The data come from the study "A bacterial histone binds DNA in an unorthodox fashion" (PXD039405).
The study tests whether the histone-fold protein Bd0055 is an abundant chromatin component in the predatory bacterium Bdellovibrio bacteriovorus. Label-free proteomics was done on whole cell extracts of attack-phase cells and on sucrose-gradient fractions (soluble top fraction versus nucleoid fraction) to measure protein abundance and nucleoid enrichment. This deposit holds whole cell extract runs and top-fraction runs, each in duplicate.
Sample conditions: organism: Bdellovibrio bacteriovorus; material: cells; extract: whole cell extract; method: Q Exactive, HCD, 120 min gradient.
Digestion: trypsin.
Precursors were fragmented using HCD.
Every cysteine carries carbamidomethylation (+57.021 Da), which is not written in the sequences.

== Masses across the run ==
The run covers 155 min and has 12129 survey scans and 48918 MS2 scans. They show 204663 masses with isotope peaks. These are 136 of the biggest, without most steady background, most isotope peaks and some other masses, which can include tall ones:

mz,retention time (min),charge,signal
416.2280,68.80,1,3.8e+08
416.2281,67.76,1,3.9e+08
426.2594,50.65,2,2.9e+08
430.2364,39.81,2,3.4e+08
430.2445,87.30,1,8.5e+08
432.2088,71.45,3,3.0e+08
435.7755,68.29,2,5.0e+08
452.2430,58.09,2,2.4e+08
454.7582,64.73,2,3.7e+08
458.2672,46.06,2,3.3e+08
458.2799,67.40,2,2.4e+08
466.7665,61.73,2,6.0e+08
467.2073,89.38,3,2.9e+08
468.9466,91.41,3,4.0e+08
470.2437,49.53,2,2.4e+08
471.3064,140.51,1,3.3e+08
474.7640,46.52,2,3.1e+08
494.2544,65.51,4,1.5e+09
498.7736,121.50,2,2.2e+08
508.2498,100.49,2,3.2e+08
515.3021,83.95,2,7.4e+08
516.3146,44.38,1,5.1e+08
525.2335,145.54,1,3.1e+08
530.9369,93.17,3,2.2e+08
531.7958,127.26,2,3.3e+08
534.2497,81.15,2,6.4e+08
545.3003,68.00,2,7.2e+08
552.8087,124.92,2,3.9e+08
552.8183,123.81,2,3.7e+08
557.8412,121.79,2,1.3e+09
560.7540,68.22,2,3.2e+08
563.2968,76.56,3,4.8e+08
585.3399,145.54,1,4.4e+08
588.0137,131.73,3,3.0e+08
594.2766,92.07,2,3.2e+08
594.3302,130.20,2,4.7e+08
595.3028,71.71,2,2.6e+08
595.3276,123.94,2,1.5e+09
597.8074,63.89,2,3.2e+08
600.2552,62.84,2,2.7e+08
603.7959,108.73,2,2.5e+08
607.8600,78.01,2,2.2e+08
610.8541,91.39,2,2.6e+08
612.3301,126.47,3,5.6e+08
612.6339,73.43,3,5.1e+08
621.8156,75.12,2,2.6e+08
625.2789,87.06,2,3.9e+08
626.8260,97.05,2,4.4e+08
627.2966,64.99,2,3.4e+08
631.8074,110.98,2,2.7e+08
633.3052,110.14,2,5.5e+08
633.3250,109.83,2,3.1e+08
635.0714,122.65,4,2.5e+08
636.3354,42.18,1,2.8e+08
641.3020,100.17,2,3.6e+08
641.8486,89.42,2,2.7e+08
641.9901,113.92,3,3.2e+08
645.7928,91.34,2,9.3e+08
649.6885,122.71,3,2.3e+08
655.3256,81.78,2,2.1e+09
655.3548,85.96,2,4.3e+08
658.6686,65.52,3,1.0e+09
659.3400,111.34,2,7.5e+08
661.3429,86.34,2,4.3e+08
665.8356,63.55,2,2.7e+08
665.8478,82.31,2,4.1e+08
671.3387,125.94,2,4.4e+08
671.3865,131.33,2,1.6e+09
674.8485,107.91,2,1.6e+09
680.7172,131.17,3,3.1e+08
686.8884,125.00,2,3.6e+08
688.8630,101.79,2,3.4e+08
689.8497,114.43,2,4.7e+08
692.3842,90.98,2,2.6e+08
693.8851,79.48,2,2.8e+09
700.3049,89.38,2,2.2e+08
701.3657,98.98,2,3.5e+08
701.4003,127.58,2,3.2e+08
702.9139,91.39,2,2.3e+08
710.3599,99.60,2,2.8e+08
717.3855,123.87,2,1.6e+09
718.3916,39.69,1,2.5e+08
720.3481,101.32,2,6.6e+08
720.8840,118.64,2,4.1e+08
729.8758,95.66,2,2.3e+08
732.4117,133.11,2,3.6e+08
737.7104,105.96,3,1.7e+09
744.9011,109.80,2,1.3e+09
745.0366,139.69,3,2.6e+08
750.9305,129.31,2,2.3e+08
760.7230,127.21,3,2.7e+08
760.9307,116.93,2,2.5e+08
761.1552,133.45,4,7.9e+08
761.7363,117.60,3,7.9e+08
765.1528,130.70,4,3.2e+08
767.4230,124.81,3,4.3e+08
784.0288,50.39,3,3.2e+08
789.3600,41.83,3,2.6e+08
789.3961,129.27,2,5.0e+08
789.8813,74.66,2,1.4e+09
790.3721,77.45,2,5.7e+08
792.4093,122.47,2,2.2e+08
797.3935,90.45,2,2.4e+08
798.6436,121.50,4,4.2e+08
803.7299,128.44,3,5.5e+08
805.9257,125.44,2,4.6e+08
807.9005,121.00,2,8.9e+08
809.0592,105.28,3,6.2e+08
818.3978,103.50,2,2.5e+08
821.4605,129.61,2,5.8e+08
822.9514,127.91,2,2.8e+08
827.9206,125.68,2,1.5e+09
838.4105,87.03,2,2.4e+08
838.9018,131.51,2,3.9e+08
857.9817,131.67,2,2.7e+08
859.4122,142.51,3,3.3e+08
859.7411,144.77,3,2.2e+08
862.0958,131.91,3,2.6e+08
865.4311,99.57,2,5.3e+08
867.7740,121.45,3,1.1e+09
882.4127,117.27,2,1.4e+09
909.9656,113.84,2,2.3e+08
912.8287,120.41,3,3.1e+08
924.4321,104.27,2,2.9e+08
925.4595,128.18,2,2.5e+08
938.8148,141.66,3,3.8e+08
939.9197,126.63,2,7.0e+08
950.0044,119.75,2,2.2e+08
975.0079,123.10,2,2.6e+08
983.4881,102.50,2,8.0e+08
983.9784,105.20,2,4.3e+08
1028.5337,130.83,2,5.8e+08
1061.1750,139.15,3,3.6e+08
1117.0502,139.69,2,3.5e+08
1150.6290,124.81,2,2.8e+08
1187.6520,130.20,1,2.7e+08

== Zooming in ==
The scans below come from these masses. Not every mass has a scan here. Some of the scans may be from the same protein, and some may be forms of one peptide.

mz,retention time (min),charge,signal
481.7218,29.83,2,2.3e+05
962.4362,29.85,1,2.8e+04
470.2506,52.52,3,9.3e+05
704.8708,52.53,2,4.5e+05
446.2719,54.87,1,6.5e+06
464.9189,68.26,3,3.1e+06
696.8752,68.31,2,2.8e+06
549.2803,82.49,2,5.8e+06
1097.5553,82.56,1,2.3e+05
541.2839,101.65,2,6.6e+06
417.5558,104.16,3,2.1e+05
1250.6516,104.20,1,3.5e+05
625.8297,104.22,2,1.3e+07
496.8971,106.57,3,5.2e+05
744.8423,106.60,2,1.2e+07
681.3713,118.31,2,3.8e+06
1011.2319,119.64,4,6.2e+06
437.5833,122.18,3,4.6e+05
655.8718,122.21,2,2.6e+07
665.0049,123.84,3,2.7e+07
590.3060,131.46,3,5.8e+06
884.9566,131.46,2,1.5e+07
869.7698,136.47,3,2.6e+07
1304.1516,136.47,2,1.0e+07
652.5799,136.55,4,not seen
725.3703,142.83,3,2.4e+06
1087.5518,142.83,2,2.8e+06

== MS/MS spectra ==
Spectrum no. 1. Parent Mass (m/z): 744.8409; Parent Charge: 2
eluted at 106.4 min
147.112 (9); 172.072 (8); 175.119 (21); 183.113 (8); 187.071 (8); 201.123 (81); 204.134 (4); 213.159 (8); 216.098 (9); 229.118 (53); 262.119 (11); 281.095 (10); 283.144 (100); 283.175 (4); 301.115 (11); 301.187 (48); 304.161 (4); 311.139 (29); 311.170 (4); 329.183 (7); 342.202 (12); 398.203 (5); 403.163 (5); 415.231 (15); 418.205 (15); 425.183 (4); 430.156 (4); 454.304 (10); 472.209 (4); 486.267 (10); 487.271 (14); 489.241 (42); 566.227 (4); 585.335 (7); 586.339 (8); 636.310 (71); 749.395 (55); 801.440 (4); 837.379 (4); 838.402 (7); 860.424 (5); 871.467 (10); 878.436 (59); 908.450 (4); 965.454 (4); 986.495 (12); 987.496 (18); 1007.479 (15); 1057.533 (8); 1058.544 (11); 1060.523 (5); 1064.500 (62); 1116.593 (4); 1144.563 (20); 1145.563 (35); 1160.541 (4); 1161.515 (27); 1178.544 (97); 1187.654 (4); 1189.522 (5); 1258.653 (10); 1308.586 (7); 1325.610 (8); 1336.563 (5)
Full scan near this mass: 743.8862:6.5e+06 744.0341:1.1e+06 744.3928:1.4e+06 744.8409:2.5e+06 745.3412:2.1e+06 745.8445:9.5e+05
Assignment: YFNGEELFANER
Conf.: 99%
What each peak is:
175.119  y(1)
304.161  y(2)
418.205  y(3)
489.241  y(4)
636.310  y(5)
749.395  y(6)
878.436  y(7)
1007.479  y(8)
1064.500  y(9)
1178.544  y(10)
1325.610  y(11)
311.139  b(2)
425.183  b(3)
860.424  y(7)-H2O
1160.541  y(10)-H2O
1161.515  y(10)-NH3
1308.586  y(11)-NH3
283.144  a(2)
172.072  NG internal
187.071  GE internal
262.119  FN internal
301.115  NGE internal
430.156  NGEE internal

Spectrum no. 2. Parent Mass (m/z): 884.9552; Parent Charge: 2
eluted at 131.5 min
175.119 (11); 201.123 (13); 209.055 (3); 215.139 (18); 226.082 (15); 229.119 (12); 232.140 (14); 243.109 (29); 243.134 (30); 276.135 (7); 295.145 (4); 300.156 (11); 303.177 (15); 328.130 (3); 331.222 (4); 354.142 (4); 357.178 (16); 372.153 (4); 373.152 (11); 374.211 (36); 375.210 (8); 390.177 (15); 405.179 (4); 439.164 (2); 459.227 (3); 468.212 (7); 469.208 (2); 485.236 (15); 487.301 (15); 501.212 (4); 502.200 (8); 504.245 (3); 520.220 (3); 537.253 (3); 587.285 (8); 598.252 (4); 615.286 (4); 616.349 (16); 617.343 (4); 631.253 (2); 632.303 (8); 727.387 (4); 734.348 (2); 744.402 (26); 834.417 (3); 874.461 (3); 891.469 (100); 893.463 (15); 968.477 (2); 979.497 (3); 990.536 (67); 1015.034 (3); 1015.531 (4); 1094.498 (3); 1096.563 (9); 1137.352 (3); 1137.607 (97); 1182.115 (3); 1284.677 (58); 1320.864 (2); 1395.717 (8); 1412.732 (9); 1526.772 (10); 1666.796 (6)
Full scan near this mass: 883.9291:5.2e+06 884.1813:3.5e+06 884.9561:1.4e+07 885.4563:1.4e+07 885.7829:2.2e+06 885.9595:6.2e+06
Assignment: LENQFFVFQEIAAGR
Conf.: 99%
What each peak is:
175.119  y(1)
232.140  y(2)
303.177  y(3)
374.211  y(4)
487.301  y(5)
616.349  y(6)
744.402  y(7)
891.469  y(8)
990.536  y(9)
1137.607  y(10)
1284.677  y(11)
1412.732  y(12)
1526.772  y(13)
243.134  b(2)
357.178  b(3)
485.236  b(4)
632.303  b(5)
468.212  b(4)-NH3
615.286  b(5)-NH3
215.139  a(2)
243.109  NQ internal
276.135  QF internal
295.145  FF internal
354.142  ENQ-H2O internal
372.153  ENQ internal
390.177  NQF internal
405.179  FQE internal
504.245  VFQE internal

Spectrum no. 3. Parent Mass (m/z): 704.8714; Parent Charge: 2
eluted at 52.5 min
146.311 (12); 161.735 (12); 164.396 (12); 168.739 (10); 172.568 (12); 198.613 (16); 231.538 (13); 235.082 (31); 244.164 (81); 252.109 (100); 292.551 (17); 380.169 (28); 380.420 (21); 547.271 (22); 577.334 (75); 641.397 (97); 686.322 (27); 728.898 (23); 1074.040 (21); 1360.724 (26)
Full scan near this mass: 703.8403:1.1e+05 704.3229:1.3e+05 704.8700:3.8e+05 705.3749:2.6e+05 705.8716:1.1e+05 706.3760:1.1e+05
Assignment: NHQVLQAM[Oxidation]NLPK
Conf.: 90%
What each peak is:
244.164  y(2)
252.109  b(2)
380.169  b(3)
235.082  b(2)-NH3

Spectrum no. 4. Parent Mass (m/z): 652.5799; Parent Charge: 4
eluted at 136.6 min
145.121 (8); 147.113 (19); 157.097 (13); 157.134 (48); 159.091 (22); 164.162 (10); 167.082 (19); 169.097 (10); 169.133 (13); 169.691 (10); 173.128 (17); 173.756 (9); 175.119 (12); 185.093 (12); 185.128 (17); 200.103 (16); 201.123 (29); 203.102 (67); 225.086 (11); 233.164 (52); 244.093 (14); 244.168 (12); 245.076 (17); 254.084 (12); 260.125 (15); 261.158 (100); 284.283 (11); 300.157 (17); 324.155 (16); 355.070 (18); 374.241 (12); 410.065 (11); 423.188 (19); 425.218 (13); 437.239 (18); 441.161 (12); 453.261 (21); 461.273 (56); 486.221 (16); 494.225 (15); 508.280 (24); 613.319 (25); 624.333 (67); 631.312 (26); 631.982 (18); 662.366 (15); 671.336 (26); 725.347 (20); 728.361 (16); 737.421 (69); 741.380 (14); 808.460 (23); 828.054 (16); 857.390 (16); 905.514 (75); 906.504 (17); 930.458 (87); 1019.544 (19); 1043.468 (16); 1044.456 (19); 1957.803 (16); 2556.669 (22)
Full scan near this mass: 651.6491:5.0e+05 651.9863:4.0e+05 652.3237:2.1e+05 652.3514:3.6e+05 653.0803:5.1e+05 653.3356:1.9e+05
Assignment: ALDEAVAAFETAAQAENPALYSLGGK
Conf.: 90%
What each peak is:
147.113  y(1)
261.158  y(3)
374.241  y(4)
461.273  y(5)
624.333  y(6)
737.421  y(7)
808.460  y(8)
905.514  y(9)
453.261  y(9)++
1019.544  y(10)
185.128  b(2)
300.157  b(3)
741.380  b(8)
157.134  a(2)

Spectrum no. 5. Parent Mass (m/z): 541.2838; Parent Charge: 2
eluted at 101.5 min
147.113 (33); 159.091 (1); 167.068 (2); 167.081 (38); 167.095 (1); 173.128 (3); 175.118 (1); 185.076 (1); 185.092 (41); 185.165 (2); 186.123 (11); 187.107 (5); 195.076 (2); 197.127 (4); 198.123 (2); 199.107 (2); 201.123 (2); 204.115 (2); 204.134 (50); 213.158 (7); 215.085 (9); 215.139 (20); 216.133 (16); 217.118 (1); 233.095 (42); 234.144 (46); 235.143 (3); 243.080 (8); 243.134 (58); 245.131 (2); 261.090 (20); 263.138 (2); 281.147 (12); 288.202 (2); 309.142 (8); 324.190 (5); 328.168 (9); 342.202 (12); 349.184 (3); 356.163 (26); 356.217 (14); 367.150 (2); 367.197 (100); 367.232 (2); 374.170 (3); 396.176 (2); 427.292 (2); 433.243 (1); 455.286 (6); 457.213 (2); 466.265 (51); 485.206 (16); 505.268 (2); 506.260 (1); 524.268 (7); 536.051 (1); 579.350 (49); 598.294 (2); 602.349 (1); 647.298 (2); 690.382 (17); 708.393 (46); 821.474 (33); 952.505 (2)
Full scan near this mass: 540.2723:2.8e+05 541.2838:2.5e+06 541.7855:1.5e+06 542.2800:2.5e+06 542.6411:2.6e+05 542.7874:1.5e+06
Assignment: EMLEIVYGK
Conf.: 99%
What each peak is:
147.113  y(1)
204.134  y(2)
367.197  y(3)
466.265  y(4)
579.350  y(5)
708.393  y(6)
821.474  y(7)
261.090  b(2)
374.170  b(3)
186.123  y(2)-H2O
187.107  y(2)-NH3
349.184  y(3)-H2O
690.382  y(6)-H2O
243.080  b(2)-H2O
356.163  b(3)-H2O
485.206  b(4)-H2O
598.294  b(5)-H2O
233.095  a(2)
185.165  IV-CO internal
213.158  IV internal
215.139  LE-CO internal
235.143  VY-CO internal
243.134  LE internal
245.131  ML internal
263.138  VY internal
324.190  EIV-H2O internal
342.202  EIV internal
356.217  LEI internal
433.243  IVYG internal
455.286  LEIV internal
505.268  EIVY internal

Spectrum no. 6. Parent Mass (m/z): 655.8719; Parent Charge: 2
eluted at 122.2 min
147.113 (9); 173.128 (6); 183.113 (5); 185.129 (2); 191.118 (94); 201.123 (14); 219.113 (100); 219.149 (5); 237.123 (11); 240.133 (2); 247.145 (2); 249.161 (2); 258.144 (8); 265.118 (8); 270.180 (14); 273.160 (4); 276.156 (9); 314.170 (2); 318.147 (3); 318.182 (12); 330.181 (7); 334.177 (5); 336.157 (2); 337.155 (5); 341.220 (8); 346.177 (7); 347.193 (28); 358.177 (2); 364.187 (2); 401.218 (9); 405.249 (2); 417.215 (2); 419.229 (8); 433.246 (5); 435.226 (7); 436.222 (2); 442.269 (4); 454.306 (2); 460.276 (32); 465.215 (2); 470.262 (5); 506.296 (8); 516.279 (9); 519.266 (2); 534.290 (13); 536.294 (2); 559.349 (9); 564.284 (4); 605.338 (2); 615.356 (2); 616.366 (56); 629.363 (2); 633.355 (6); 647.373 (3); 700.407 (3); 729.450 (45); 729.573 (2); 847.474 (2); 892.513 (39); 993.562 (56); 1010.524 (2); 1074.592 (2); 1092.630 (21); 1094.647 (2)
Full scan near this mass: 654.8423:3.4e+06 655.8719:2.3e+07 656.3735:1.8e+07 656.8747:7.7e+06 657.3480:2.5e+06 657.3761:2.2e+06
Assignment: AFVTYLGVIAEK
Conf.: 99%
What each peak is:
147.113  y(1)
276.156  y(2)
347.193  y(3)
460.276  y(4)
559.349  y(5)
616.366  y(6)
729.450  y(7)
892.513  y(8)
993.562  y(9)
1092.630  y(10)
219.113  b(2)
318.182  b(3)
419.229  b(4)
258.144  y(2)-H2O
442.269  y(4)-H2O
401.218  b(4)-H2O
564.284  b(5)-H2O
191.118  a(2)
173.128  VT-CO internal
183.113  VT-H2O internal
185.129  IA internal
201.123  VT internal
219.149  FV-CO internal
237.123  TY-CO internal
247.145  FV internal
265.118  TY internal
270.180  LGV internal
314.170  IAE internal
334.177  YLG internal
341.220  GVIA internal
346.177  VTY-H2O internal
364.187  VTY internal
433.246  YLGV internal
435.226  TYLG internal

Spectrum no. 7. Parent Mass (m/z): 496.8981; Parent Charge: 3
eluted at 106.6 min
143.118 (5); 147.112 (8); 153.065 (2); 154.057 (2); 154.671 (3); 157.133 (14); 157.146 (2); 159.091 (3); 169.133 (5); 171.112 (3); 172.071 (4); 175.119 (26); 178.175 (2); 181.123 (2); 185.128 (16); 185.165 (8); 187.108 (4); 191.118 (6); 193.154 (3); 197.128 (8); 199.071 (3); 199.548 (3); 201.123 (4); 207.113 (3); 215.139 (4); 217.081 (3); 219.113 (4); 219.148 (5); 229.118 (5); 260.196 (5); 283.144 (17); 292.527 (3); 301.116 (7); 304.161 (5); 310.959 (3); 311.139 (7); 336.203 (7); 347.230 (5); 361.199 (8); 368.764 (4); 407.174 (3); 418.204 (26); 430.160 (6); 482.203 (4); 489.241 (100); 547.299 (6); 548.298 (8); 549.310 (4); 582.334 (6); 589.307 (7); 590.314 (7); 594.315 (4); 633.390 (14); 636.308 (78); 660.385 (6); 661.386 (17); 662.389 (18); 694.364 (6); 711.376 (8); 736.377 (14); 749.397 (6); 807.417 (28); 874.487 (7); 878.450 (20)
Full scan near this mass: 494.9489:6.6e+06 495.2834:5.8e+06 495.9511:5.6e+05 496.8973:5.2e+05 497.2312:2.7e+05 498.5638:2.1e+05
Same neutral mass as scan 1, in a different charge state and at about the same time. The peaks in common include scan 1's b(2), y(1), y(2), y(3), y(4), y(5) and y(6).
Assignment: YFNGEELFANER
Conf.: 99%
What each peak is:
175.119  y(1)
304.161  y(2)
418.204  y(3)
489.241  y(4)
636.308  y(5)
749.397  y(6)
311.139  b(2)
482.203  b(4)
407.174  b(3)-H2O
283.144  a(2)
172.071  NG internal
191.118  FA-CO internal
219.113  FA internal
301.116  NGE internal
430.160  NGEE internal

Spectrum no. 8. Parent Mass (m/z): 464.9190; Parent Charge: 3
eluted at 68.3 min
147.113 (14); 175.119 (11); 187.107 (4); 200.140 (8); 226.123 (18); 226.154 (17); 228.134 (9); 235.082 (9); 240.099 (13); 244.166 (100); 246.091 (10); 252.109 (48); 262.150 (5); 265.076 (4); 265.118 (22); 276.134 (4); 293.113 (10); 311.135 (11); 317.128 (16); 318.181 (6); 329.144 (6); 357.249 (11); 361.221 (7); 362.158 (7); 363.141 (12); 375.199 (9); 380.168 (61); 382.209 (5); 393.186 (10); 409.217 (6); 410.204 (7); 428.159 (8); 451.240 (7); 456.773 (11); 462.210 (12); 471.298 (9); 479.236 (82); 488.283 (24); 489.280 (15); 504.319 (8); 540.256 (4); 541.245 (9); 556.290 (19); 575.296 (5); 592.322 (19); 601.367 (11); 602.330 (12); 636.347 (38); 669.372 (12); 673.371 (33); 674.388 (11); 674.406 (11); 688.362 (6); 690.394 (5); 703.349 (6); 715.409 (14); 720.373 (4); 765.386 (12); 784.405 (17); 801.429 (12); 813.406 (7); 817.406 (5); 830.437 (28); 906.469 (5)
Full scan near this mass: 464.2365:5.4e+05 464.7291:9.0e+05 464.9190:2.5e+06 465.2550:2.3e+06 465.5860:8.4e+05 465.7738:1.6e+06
Against scan 3, the neutral mass is about 15.99 Da lighter. Recurring here: scan 3's b(2), b(3) and y(2).
Assignment: NHQVLQAMNLPK
Conf.: 99%
What each peak is:
147.113  y(1)
244.166  y(2)
357.249  y(3)
471.298  y(4)
602.330  y(5)
673.371  y(6)
801.429  y(7)
252.109  b(2)
380.168  b(3)
479.236  b(4)
592.322  b(5)
720.373  b(6)
575.296  b(10)++
226.154  y(2)-H2O
784.405  y(7)-NH3
235.082  b(2)-NH3
362.158  b(3)-H2O
363.141  b(3)-NH3
462.210  b(4)-NH3
703.349  b(6)-NH3
451.240  a(4)
200.140  QV-CO internal
228.134  QV internal
246.091  MN internal
317.128  AMN internal
Probable second peptide in the scan: YEFQVSR, 2+, precursor 464.73. Ions: y(1) 175.119, y(2) 262.150, b(2) 293.113, y(3) 361.221, y(4) 489.280, y(5) 636.347, y(6) 765.386

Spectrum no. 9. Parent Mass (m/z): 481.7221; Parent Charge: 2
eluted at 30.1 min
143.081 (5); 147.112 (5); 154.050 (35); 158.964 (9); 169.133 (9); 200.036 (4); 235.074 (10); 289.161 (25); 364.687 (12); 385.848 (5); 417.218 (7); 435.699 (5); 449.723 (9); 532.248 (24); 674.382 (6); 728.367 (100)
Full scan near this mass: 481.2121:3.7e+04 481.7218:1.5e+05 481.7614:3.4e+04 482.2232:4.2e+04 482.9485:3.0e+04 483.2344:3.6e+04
Assignment: SM[Oxidation]PVQDGGR
Conf.: 90%
What each peak is:
289.161  y(3)
532.248  y(5)
728.367  y(7)
364.687  y(7)++
235.074  b(2)
449.723  parent-CH4SO++

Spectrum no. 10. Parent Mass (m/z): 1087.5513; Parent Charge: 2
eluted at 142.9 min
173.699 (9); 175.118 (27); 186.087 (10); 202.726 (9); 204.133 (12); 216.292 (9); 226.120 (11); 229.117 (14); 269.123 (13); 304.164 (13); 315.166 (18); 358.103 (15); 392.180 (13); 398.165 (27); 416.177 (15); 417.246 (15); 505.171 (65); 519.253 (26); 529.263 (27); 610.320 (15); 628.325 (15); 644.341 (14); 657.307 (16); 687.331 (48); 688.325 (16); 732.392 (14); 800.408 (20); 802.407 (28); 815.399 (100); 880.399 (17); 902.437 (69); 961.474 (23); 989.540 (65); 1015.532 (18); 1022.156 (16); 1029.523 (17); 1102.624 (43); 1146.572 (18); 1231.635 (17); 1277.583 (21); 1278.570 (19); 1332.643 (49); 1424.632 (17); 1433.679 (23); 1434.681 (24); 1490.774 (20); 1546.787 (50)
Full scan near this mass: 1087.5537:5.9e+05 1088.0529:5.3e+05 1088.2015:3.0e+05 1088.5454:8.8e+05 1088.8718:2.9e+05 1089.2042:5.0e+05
Assignment: NATEIVLTWMLSPQAWEGK
Conf.: 99%
What each peak is:
204.133  y(2)
519.253  y(4)
815.399  y(7)
902.437  y(8)
1015.532  y(9)
1146.572  y(10)
1332.643  y(11)
1433.679  y(12)
1546.787  y(13)
186.087  b(2)
416.177  b(4)
529.263  b(5)
628.325  b(6)
315.166  y(3)-H2O
269.123  b(3)-H2O
398.165  b(4)-H2O
610.320  b(6)-H2O
226.120  PQ internal
1434.681  y(12) 13C

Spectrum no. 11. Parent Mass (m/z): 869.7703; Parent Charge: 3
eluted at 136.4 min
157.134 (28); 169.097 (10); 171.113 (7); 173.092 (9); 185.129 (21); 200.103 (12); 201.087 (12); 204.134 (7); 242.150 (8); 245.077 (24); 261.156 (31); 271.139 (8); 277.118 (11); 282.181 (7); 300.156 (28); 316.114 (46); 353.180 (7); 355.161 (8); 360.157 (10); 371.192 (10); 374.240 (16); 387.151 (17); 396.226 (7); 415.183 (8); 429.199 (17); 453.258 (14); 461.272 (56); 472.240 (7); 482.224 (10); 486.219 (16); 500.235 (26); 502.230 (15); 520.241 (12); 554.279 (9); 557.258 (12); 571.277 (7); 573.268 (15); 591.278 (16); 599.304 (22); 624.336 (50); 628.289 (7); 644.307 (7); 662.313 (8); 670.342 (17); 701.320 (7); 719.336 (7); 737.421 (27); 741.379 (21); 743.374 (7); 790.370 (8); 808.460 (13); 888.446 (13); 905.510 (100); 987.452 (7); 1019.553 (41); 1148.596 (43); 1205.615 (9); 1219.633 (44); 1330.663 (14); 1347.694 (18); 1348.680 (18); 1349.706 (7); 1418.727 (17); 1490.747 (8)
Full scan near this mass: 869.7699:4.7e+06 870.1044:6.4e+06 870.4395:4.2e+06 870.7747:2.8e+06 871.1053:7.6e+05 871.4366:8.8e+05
The same neutral mass as scan 4, in a different charge state and at about the same time. Recurring here: scan 4's y(4), y(5), y(6), y(7), y(8), y(9), y(9)++ and y(10).
Assignment: ALDEAVAAFETAAQAENPALYSLGGK
Conf.: 99%
What each peak is:
204.134  y(2)
261.156  y(3)
374.240  y(4)
461.272  y(5)
624.336  y(6)
737.421  y(7)
808.460  y(8)
905.510  y(9)
453.258  y(9)++
1019.553  y(10)
1148.596  y(11)
1219.633  y(12)
1347.694  y(13)
1418.727  y(14)
185.129  b(2)
300.156  b(3)
429.199  b(4)
500.235  b(5)
599.304  b(6)
670.342  b(7)
741.379  b(8)
888.446  b(9)
1330.663  y(13)-NH3
482.224  b(5)-H2O
157.134  a(2)
472.240  a(5)
169.097  PA internal
171.113  AV internal
173.092  TA internal
200.103  AQ internal
201.087  EA internal
242.150  AVA internal
245.077  DE internal
271.139  AAQ internal
277.118  FE internal
282.181  PAL internal
316.114  DEA internal
371.192  EAVA internal
396.226  NPAL internal
415.183  DEAV internal

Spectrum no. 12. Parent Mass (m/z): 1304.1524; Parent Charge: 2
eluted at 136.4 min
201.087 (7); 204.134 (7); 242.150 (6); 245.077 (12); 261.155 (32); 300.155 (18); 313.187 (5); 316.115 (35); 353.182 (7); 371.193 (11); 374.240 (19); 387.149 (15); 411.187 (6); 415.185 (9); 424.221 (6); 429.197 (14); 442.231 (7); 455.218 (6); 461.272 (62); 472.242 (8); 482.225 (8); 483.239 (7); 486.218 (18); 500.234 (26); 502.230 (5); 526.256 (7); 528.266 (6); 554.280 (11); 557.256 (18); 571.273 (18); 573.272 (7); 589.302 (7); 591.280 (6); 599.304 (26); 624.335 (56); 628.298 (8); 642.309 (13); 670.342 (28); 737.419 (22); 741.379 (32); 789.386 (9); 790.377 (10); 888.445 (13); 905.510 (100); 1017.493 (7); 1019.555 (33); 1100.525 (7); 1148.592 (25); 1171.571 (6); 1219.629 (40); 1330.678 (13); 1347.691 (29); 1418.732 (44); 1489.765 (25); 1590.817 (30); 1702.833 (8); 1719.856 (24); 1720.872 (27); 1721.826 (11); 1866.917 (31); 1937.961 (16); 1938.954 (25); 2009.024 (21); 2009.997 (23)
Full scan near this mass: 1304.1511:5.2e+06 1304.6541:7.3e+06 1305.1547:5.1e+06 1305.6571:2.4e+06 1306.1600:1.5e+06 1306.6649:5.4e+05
The same neutral mass as scan 4, at another charge and at about the same time. Recurring here: scan 4's b(8), y(3), y(4), y(5), y(6), y(7), y(9) and y(10).
Assignment: ALDEAVAAFETAAQAENPALYSLGGK
Conf.: 99%
What each peak is:
204.134  y(2)
261.155  y(3)
374.240  y(4)
461.272  y(5)
624.335  y(6)
737.419  y(7)
905.510  y(9)
1019.555  y(10)
1148.592  y(11)
1219.629  y(12)
1347.691  y(13)
1418.732  y(14)
1489.765  y(15)
1590.817  y(16)
1719.856  y(17)
1866.917  y(18)
1937.961  y(19)
300.155  b(3)
429.197  b(4)
500.234  b(5)
599.304  b(6)
670.342  b(7)
741.379  b(8)
888.445  b(9)
1017.493  b(10)
1702.833  y(17)-NH3
411.187  b(4)-H2O
482.225  b(5)-H2O
1100.525  b(11)-H2O
1171.571  b(12)-H2O
472.242  a(5)
201.087  EA internal
242.150  AVA internal
245.077  DE internal
313.187  AVAA internal
316.115  DEA internal
371.193  EAVA internal
415.185  DEAV internal
1720.872  y(17) 13C
1938.954  y(19) 13C

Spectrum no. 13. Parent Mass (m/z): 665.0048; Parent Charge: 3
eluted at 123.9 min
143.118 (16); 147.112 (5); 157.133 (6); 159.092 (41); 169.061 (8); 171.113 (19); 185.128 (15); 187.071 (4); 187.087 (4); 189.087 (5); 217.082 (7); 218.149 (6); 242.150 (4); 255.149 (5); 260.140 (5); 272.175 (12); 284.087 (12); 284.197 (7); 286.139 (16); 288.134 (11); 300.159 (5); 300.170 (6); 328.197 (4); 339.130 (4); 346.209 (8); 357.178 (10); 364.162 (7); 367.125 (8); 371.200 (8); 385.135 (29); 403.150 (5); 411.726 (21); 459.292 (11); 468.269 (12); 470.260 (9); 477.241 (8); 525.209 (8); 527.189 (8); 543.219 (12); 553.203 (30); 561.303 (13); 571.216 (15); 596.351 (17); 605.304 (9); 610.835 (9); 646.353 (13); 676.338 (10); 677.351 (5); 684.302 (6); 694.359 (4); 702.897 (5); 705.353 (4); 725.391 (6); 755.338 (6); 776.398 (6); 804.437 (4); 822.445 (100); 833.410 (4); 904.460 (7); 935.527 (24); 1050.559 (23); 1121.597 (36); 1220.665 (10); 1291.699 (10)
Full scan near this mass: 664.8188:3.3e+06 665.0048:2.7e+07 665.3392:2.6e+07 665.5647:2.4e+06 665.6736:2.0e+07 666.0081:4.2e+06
Assignment: EGDTWLAVADLPEHLQAK
Conf.: 99%
What each peak is:
147.112  y(1)
218.149  y(2)
346.209  y(3)
459.292  y(4)
596.351  y(5)
725.391  y(6)
822.445  y(7)
411.726  y(7)++
935.527  y(8)
468.269  y(8)++
1050.559  y(9)
1121.597  y(10)
561.303  y(10)++
1220.665  y(11)
610.835  y(11)++
1291.699  y(12)
646.353  y(12)++
702.897  y(13)++
187.071  b(2)
403.150  b(4)
328.197  y(3)-H2O
804.437  y(7)-H2O
169.061  b(2)-H2O
284.087  b(3)-H2O
385.135  b(4)-H2O
571.216  b(5)-H2O
684.302  b(6)-H2O
755.338  b(7)-H2O
143.118  AV-CO internal
157.133  LA-CO internal
171.113  AV internal
185.128  LA internal
189.087  DT-CO internal
217.082  DT internal
242.150  LQ internal
260.140  TW-CO internal
272.175  WL-CO internal
284.197  LAV internal
286.139  VAD internal
288.134  TW internal
300.170  WL internal
357.178  AVAD internal
364.162  PEH internal
605.304  PEHLQ internal
676.338  PEHLQA internal
159.092  immonium W

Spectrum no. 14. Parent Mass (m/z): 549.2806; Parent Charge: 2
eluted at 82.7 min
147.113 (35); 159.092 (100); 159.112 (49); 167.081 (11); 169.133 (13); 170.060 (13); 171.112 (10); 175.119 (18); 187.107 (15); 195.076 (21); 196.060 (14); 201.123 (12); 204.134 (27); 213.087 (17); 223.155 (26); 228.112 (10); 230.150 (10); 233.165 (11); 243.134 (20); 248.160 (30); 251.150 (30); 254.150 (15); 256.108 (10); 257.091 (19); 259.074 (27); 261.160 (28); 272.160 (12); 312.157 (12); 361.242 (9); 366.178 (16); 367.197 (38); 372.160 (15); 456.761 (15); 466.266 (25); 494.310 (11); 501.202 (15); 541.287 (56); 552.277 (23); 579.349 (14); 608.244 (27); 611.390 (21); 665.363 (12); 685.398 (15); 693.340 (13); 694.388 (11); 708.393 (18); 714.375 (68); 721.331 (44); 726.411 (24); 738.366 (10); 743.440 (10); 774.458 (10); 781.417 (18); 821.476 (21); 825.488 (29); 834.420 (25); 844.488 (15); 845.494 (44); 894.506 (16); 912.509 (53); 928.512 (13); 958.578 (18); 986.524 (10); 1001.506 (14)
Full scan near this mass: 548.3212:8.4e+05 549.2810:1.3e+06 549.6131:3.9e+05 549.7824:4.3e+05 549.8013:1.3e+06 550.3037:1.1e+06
Compared with scan 5, the neutral mass is about 15.99 Da heavier. Shared peaks include scan 5's y(1), y(2), y(3), y(4), y(5), y(6) and y(7).
Assignment: EM[Oxidation]LEIVYGK
Conf.: 99%
What each peak is:
147.113  y(1)
204.134  y(2)
367.197  y(3)
466.266  y(4)
579.349  y(5)
708.393  y(6)
821.476  y(7)
187.107  y(2)-NH3
213.087  b(2)-CH4SO
259.074  b(2)-H2O
372.160  b(3)-H2O
501.202  b(4)-H2O

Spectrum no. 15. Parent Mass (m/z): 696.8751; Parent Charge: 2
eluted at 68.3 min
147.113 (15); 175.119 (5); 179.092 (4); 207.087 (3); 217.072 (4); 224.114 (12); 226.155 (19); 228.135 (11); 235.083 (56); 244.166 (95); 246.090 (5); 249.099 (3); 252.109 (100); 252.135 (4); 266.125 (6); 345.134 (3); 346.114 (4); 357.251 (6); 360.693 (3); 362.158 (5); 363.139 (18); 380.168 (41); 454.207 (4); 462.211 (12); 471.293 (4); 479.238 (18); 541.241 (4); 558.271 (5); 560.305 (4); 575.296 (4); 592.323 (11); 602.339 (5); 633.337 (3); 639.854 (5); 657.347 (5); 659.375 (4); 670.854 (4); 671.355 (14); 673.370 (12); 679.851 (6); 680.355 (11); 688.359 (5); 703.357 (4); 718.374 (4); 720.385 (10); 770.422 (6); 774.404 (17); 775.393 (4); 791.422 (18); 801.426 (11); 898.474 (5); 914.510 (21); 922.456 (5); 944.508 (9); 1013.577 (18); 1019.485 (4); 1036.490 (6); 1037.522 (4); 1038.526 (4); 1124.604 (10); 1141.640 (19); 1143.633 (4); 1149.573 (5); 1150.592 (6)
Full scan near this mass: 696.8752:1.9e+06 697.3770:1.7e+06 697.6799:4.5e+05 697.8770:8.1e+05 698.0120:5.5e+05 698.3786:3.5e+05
Same neutral mass as scan 8, at another charge and at about the same time. Shared peaks include that scan's b(10)++, y(1), y(2), y(3), y(4), y(5), y(6) and y(7).
Assignment: NHQVLQAMNLPK
Conf.: 99%
What each peak is:
147.113  y(1)
244.166  y(2)
357.251  y(3)
471.293  y(4)
602.339  y(5)
673.370  y(6)
801.426  y(7)
914.510  y(8)
1013.577  y(9)
1141.640  y(10)
639.854  y(11)++
252.109  b(2)
380.168  b(3)
479.238  b(4)
592.323  b(5)
720.385  b(6)
360.693  b(6)++
791.422  b(7)
922.456  b(8)
1036.490  b(9)
1149.573  b(10)
575.296  b(10)++
226.155  y(2)-H2O
1124.604  y(10)-NH3
235.083  b(2)-NH3
362.158  b(3)-H2O
363.139  b(3)-NH3
462.211  b(4)-NH3
703.357  b(6)-NH3
1019.485  b(9)-NH3
224.114  a(2)
688.359  parent-NH3++
228.135  QV internal
246.090  MN internal
266.125  HQ internal

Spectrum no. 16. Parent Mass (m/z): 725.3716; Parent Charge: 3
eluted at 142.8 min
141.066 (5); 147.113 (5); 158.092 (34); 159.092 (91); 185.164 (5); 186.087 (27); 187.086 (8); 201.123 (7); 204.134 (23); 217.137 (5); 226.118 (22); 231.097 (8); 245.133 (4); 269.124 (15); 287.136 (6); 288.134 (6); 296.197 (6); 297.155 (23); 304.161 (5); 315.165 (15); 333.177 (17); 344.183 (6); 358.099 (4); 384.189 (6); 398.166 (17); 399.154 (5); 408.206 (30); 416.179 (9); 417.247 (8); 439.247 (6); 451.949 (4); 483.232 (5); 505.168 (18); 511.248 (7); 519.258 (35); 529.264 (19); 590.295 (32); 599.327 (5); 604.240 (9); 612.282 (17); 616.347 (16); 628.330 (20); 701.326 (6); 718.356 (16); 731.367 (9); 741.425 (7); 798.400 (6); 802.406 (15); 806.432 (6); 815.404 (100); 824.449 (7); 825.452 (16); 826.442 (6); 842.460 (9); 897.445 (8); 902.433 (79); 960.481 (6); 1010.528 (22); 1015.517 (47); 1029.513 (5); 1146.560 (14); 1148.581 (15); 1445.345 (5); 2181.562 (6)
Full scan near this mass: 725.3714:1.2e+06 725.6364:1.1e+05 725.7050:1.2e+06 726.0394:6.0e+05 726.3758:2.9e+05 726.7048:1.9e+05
The same neutral mass as scan 10, at another charge and at about the same time. Recurring here: scan 10's b(5), b(6), y(2), y(4), y(7), y(8), y(9) and y(10).
Assignment: NATEIVLTWMLSPQAWEGK
Conf.: 99%
What each peak is:
147.113  y(1)
204.134  y(2)
333.177  y(3)
519.258  y(4)
590.295  y(5)
718.356  y(6)
815.404  y(7)
408.206  y(7)++
902.433  y(8)
1015.517  y(9)
1146.560  y(10)
186.087  b(2)
287.136  b(3)
416.179  b(4)
529.264  b(5)
628.330  b(6)
741.425  b(7)
842.460  b(8)
315.165  y(3)-H2O
701.326  y(6)-NH3
269.124  b(3)-H2O
398.166  b(4)-H2O
399.154  b(4)-NH3
511.248  b(5)-H2O
824.449  b(8)-H2O
1010.528  b(9)-H2O
158.092  a(2)
201.123  LS internal
217.137  ML-CO internal
226.118  PQ internal
231.097  TE internal
245.133  ML internal
288.134  TW internal
297.155  PQA internal
344.183  TEI internal
384.189  SPQA internal
483.232  PQAW internal
612.282  PQAWE internal
159.092  immonium W

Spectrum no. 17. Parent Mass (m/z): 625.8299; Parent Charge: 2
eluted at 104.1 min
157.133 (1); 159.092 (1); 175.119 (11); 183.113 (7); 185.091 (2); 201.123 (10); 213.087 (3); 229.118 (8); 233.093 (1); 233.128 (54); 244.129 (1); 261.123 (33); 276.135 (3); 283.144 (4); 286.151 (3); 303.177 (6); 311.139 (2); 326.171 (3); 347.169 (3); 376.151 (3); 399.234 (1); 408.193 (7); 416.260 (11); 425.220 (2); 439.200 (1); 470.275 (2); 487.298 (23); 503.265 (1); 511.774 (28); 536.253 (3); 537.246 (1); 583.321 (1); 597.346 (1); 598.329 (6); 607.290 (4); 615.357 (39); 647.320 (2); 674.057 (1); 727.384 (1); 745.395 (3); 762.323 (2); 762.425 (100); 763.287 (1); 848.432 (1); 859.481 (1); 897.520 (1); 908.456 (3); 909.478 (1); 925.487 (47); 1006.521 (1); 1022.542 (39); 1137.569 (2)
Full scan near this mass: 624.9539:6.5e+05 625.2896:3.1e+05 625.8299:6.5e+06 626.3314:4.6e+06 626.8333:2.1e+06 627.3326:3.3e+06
Assignment: LDPYFQALQR
Conf.: 99%
What each peak is:
175.119  y(1)
303.177  y(2)
416.260  y(3)
487.298  y(4)
615.357  y(5)
762.425  y(6)
925.487  y(7)
1022.542  y(8)
511.774  y(8)++
1137.569  y(9)
229.118  b(2)
326.171  b(3)
286.151  y(2)-NH3
399.234  y(3)-NH3
470.275  y(4)-NH3
598.329  y(5)-NH3
745.395  y(6)-NH3
908.456  y(7)-NH3
503.265  y(8)-NH3++
201.123  a(2)
185.091  DP-CO internal
213.087  DP internal
233.128  PY-CO internal
261.123  PY internal
276.135  FQ internal
283.144  YF-CO internal
311.139  YF internal
347.169  FQA internal
376.151  DPY internal
408.193  PYF internal
439.200  YFQ internal
536.253  PYFQ internal
607.290  PYFQA internal

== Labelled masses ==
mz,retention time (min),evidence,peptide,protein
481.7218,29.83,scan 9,SM[Oxidation]PVQDGGR,Probable cytochrome C-type biogenesis protein (Q6MMM1)
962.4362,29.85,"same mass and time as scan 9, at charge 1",SM[Oxidation]PVQDGGR,Probable cytochrome C-type biogenesis protein (Q6MMM1)
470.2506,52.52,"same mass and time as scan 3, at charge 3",NHQVLQAM[Oxidation]NLPK,Probable cytochrome C-type biogenesis protein (Q6MMM1)
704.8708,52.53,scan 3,NHQVLQAM[Oxidation]NLPK,Probable cytochrome C-type biogenesis protein (Q6MMM1)
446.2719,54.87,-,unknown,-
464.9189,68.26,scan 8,NHQVLQAMNLPK,Probable cytochrome C-type biogenesis protein (Q6MMM1)
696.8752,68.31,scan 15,NHQVLQAMNLPK,Probable cytochrome C-type biogenesis protein (Q6MMM1)
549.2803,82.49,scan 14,EM[Oxidation]LEIVYGK,Probable cytochrome C-type biogenesis protein (Q6MMM1)
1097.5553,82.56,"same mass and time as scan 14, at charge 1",EM[Oxidation]LEIVYGK,Probable cytochrome C-type biogenesis protein (Q6MMM1)
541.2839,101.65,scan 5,EMLEIVYGK,Probable cytochrome C-type biogenesis protein (Q6MMM1)
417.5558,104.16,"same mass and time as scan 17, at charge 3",LDPYFQALQR,Probable cytochrome C-type biogenesis protein (Q6MMM1)
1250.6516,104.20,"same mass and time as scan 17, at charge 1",LDPYFQALQR,Probable cytochrome C-type biogenesis protein (Q6MMM1)
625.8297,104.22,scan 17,LDPYFQALQR,Probable cytochrome C-type biogenesis protein (Q6MMM1)
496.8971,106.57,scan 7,YFNGEELFANER,Probable cytochrome C-type biogenesis protein (Q6MMM1)
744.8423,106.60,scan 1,YFNGEELFANER,Probable cytochrome C-type biogenesis protein (Q6MMM1)
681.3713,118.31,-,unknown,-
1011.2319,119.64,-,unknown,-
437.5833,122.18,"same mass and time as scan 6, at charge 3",AFVTYLGVIAEK,Probable cytochrome C-type biogenesis protein (Q6MMM1)
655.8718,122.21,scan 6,AFVTYLGVIAEK,Probable cytochrome C-type biogenesis protein (Q6MMM1)
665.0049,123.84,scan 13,EGDTWLAVADLPEHLQAK,Probable cytochrome C-type biogenesis protein (Q6MMM1)
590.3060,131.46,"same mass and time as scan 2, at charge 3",LENQFFVFQEIAAGR,Probable cytochrome C-type biogenesis protein (Q6MMM1)
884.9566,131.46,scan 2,LENQFFVFQEIAAGR,Probable cytochrome C-type biogenesis protein (Q6MMM1)
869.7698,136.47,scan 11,ALDEAVAAFETAAQAENPALYSLGGK,Probable cytochrome C-type biogenesis protein (Q6MMM1)
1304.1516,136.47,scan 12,ALDEAVAAFETAAQAENPALYSLGGK,Probable cytochrome C-type biogenesis protein (Q6MMM1)
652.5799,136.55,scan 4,ALDEAVAAFETAAQAENPALYSLGGK,Probable cytochrome C-type biogenesis protein (Q6MMM1)
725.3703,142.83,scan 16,NATEIVLTWMLSPQAWEGK,Probable cytochrome C-type biogenesis protein (Q6MMM1)
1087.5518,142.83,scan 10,NATEIVLTWMLSPQAWEGK,Probable cytochrome C-type biogenesis protein (Q6MMM1)

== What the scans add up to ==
- Scans 1, 2, 3, 4, 5, 6, 7, 8, 9, 10, 11, 12, 13, 14, 15, 16 and 17: 10 peptides of Probable cytochrome C-type biogenesis protein (Bd1606, Q6MMM1). These scans cover residues 27-35, 45-53, 60-78, 85-96, 100-111, 129-153, 162-179, 186-197 and 206-231 of its 546 residues.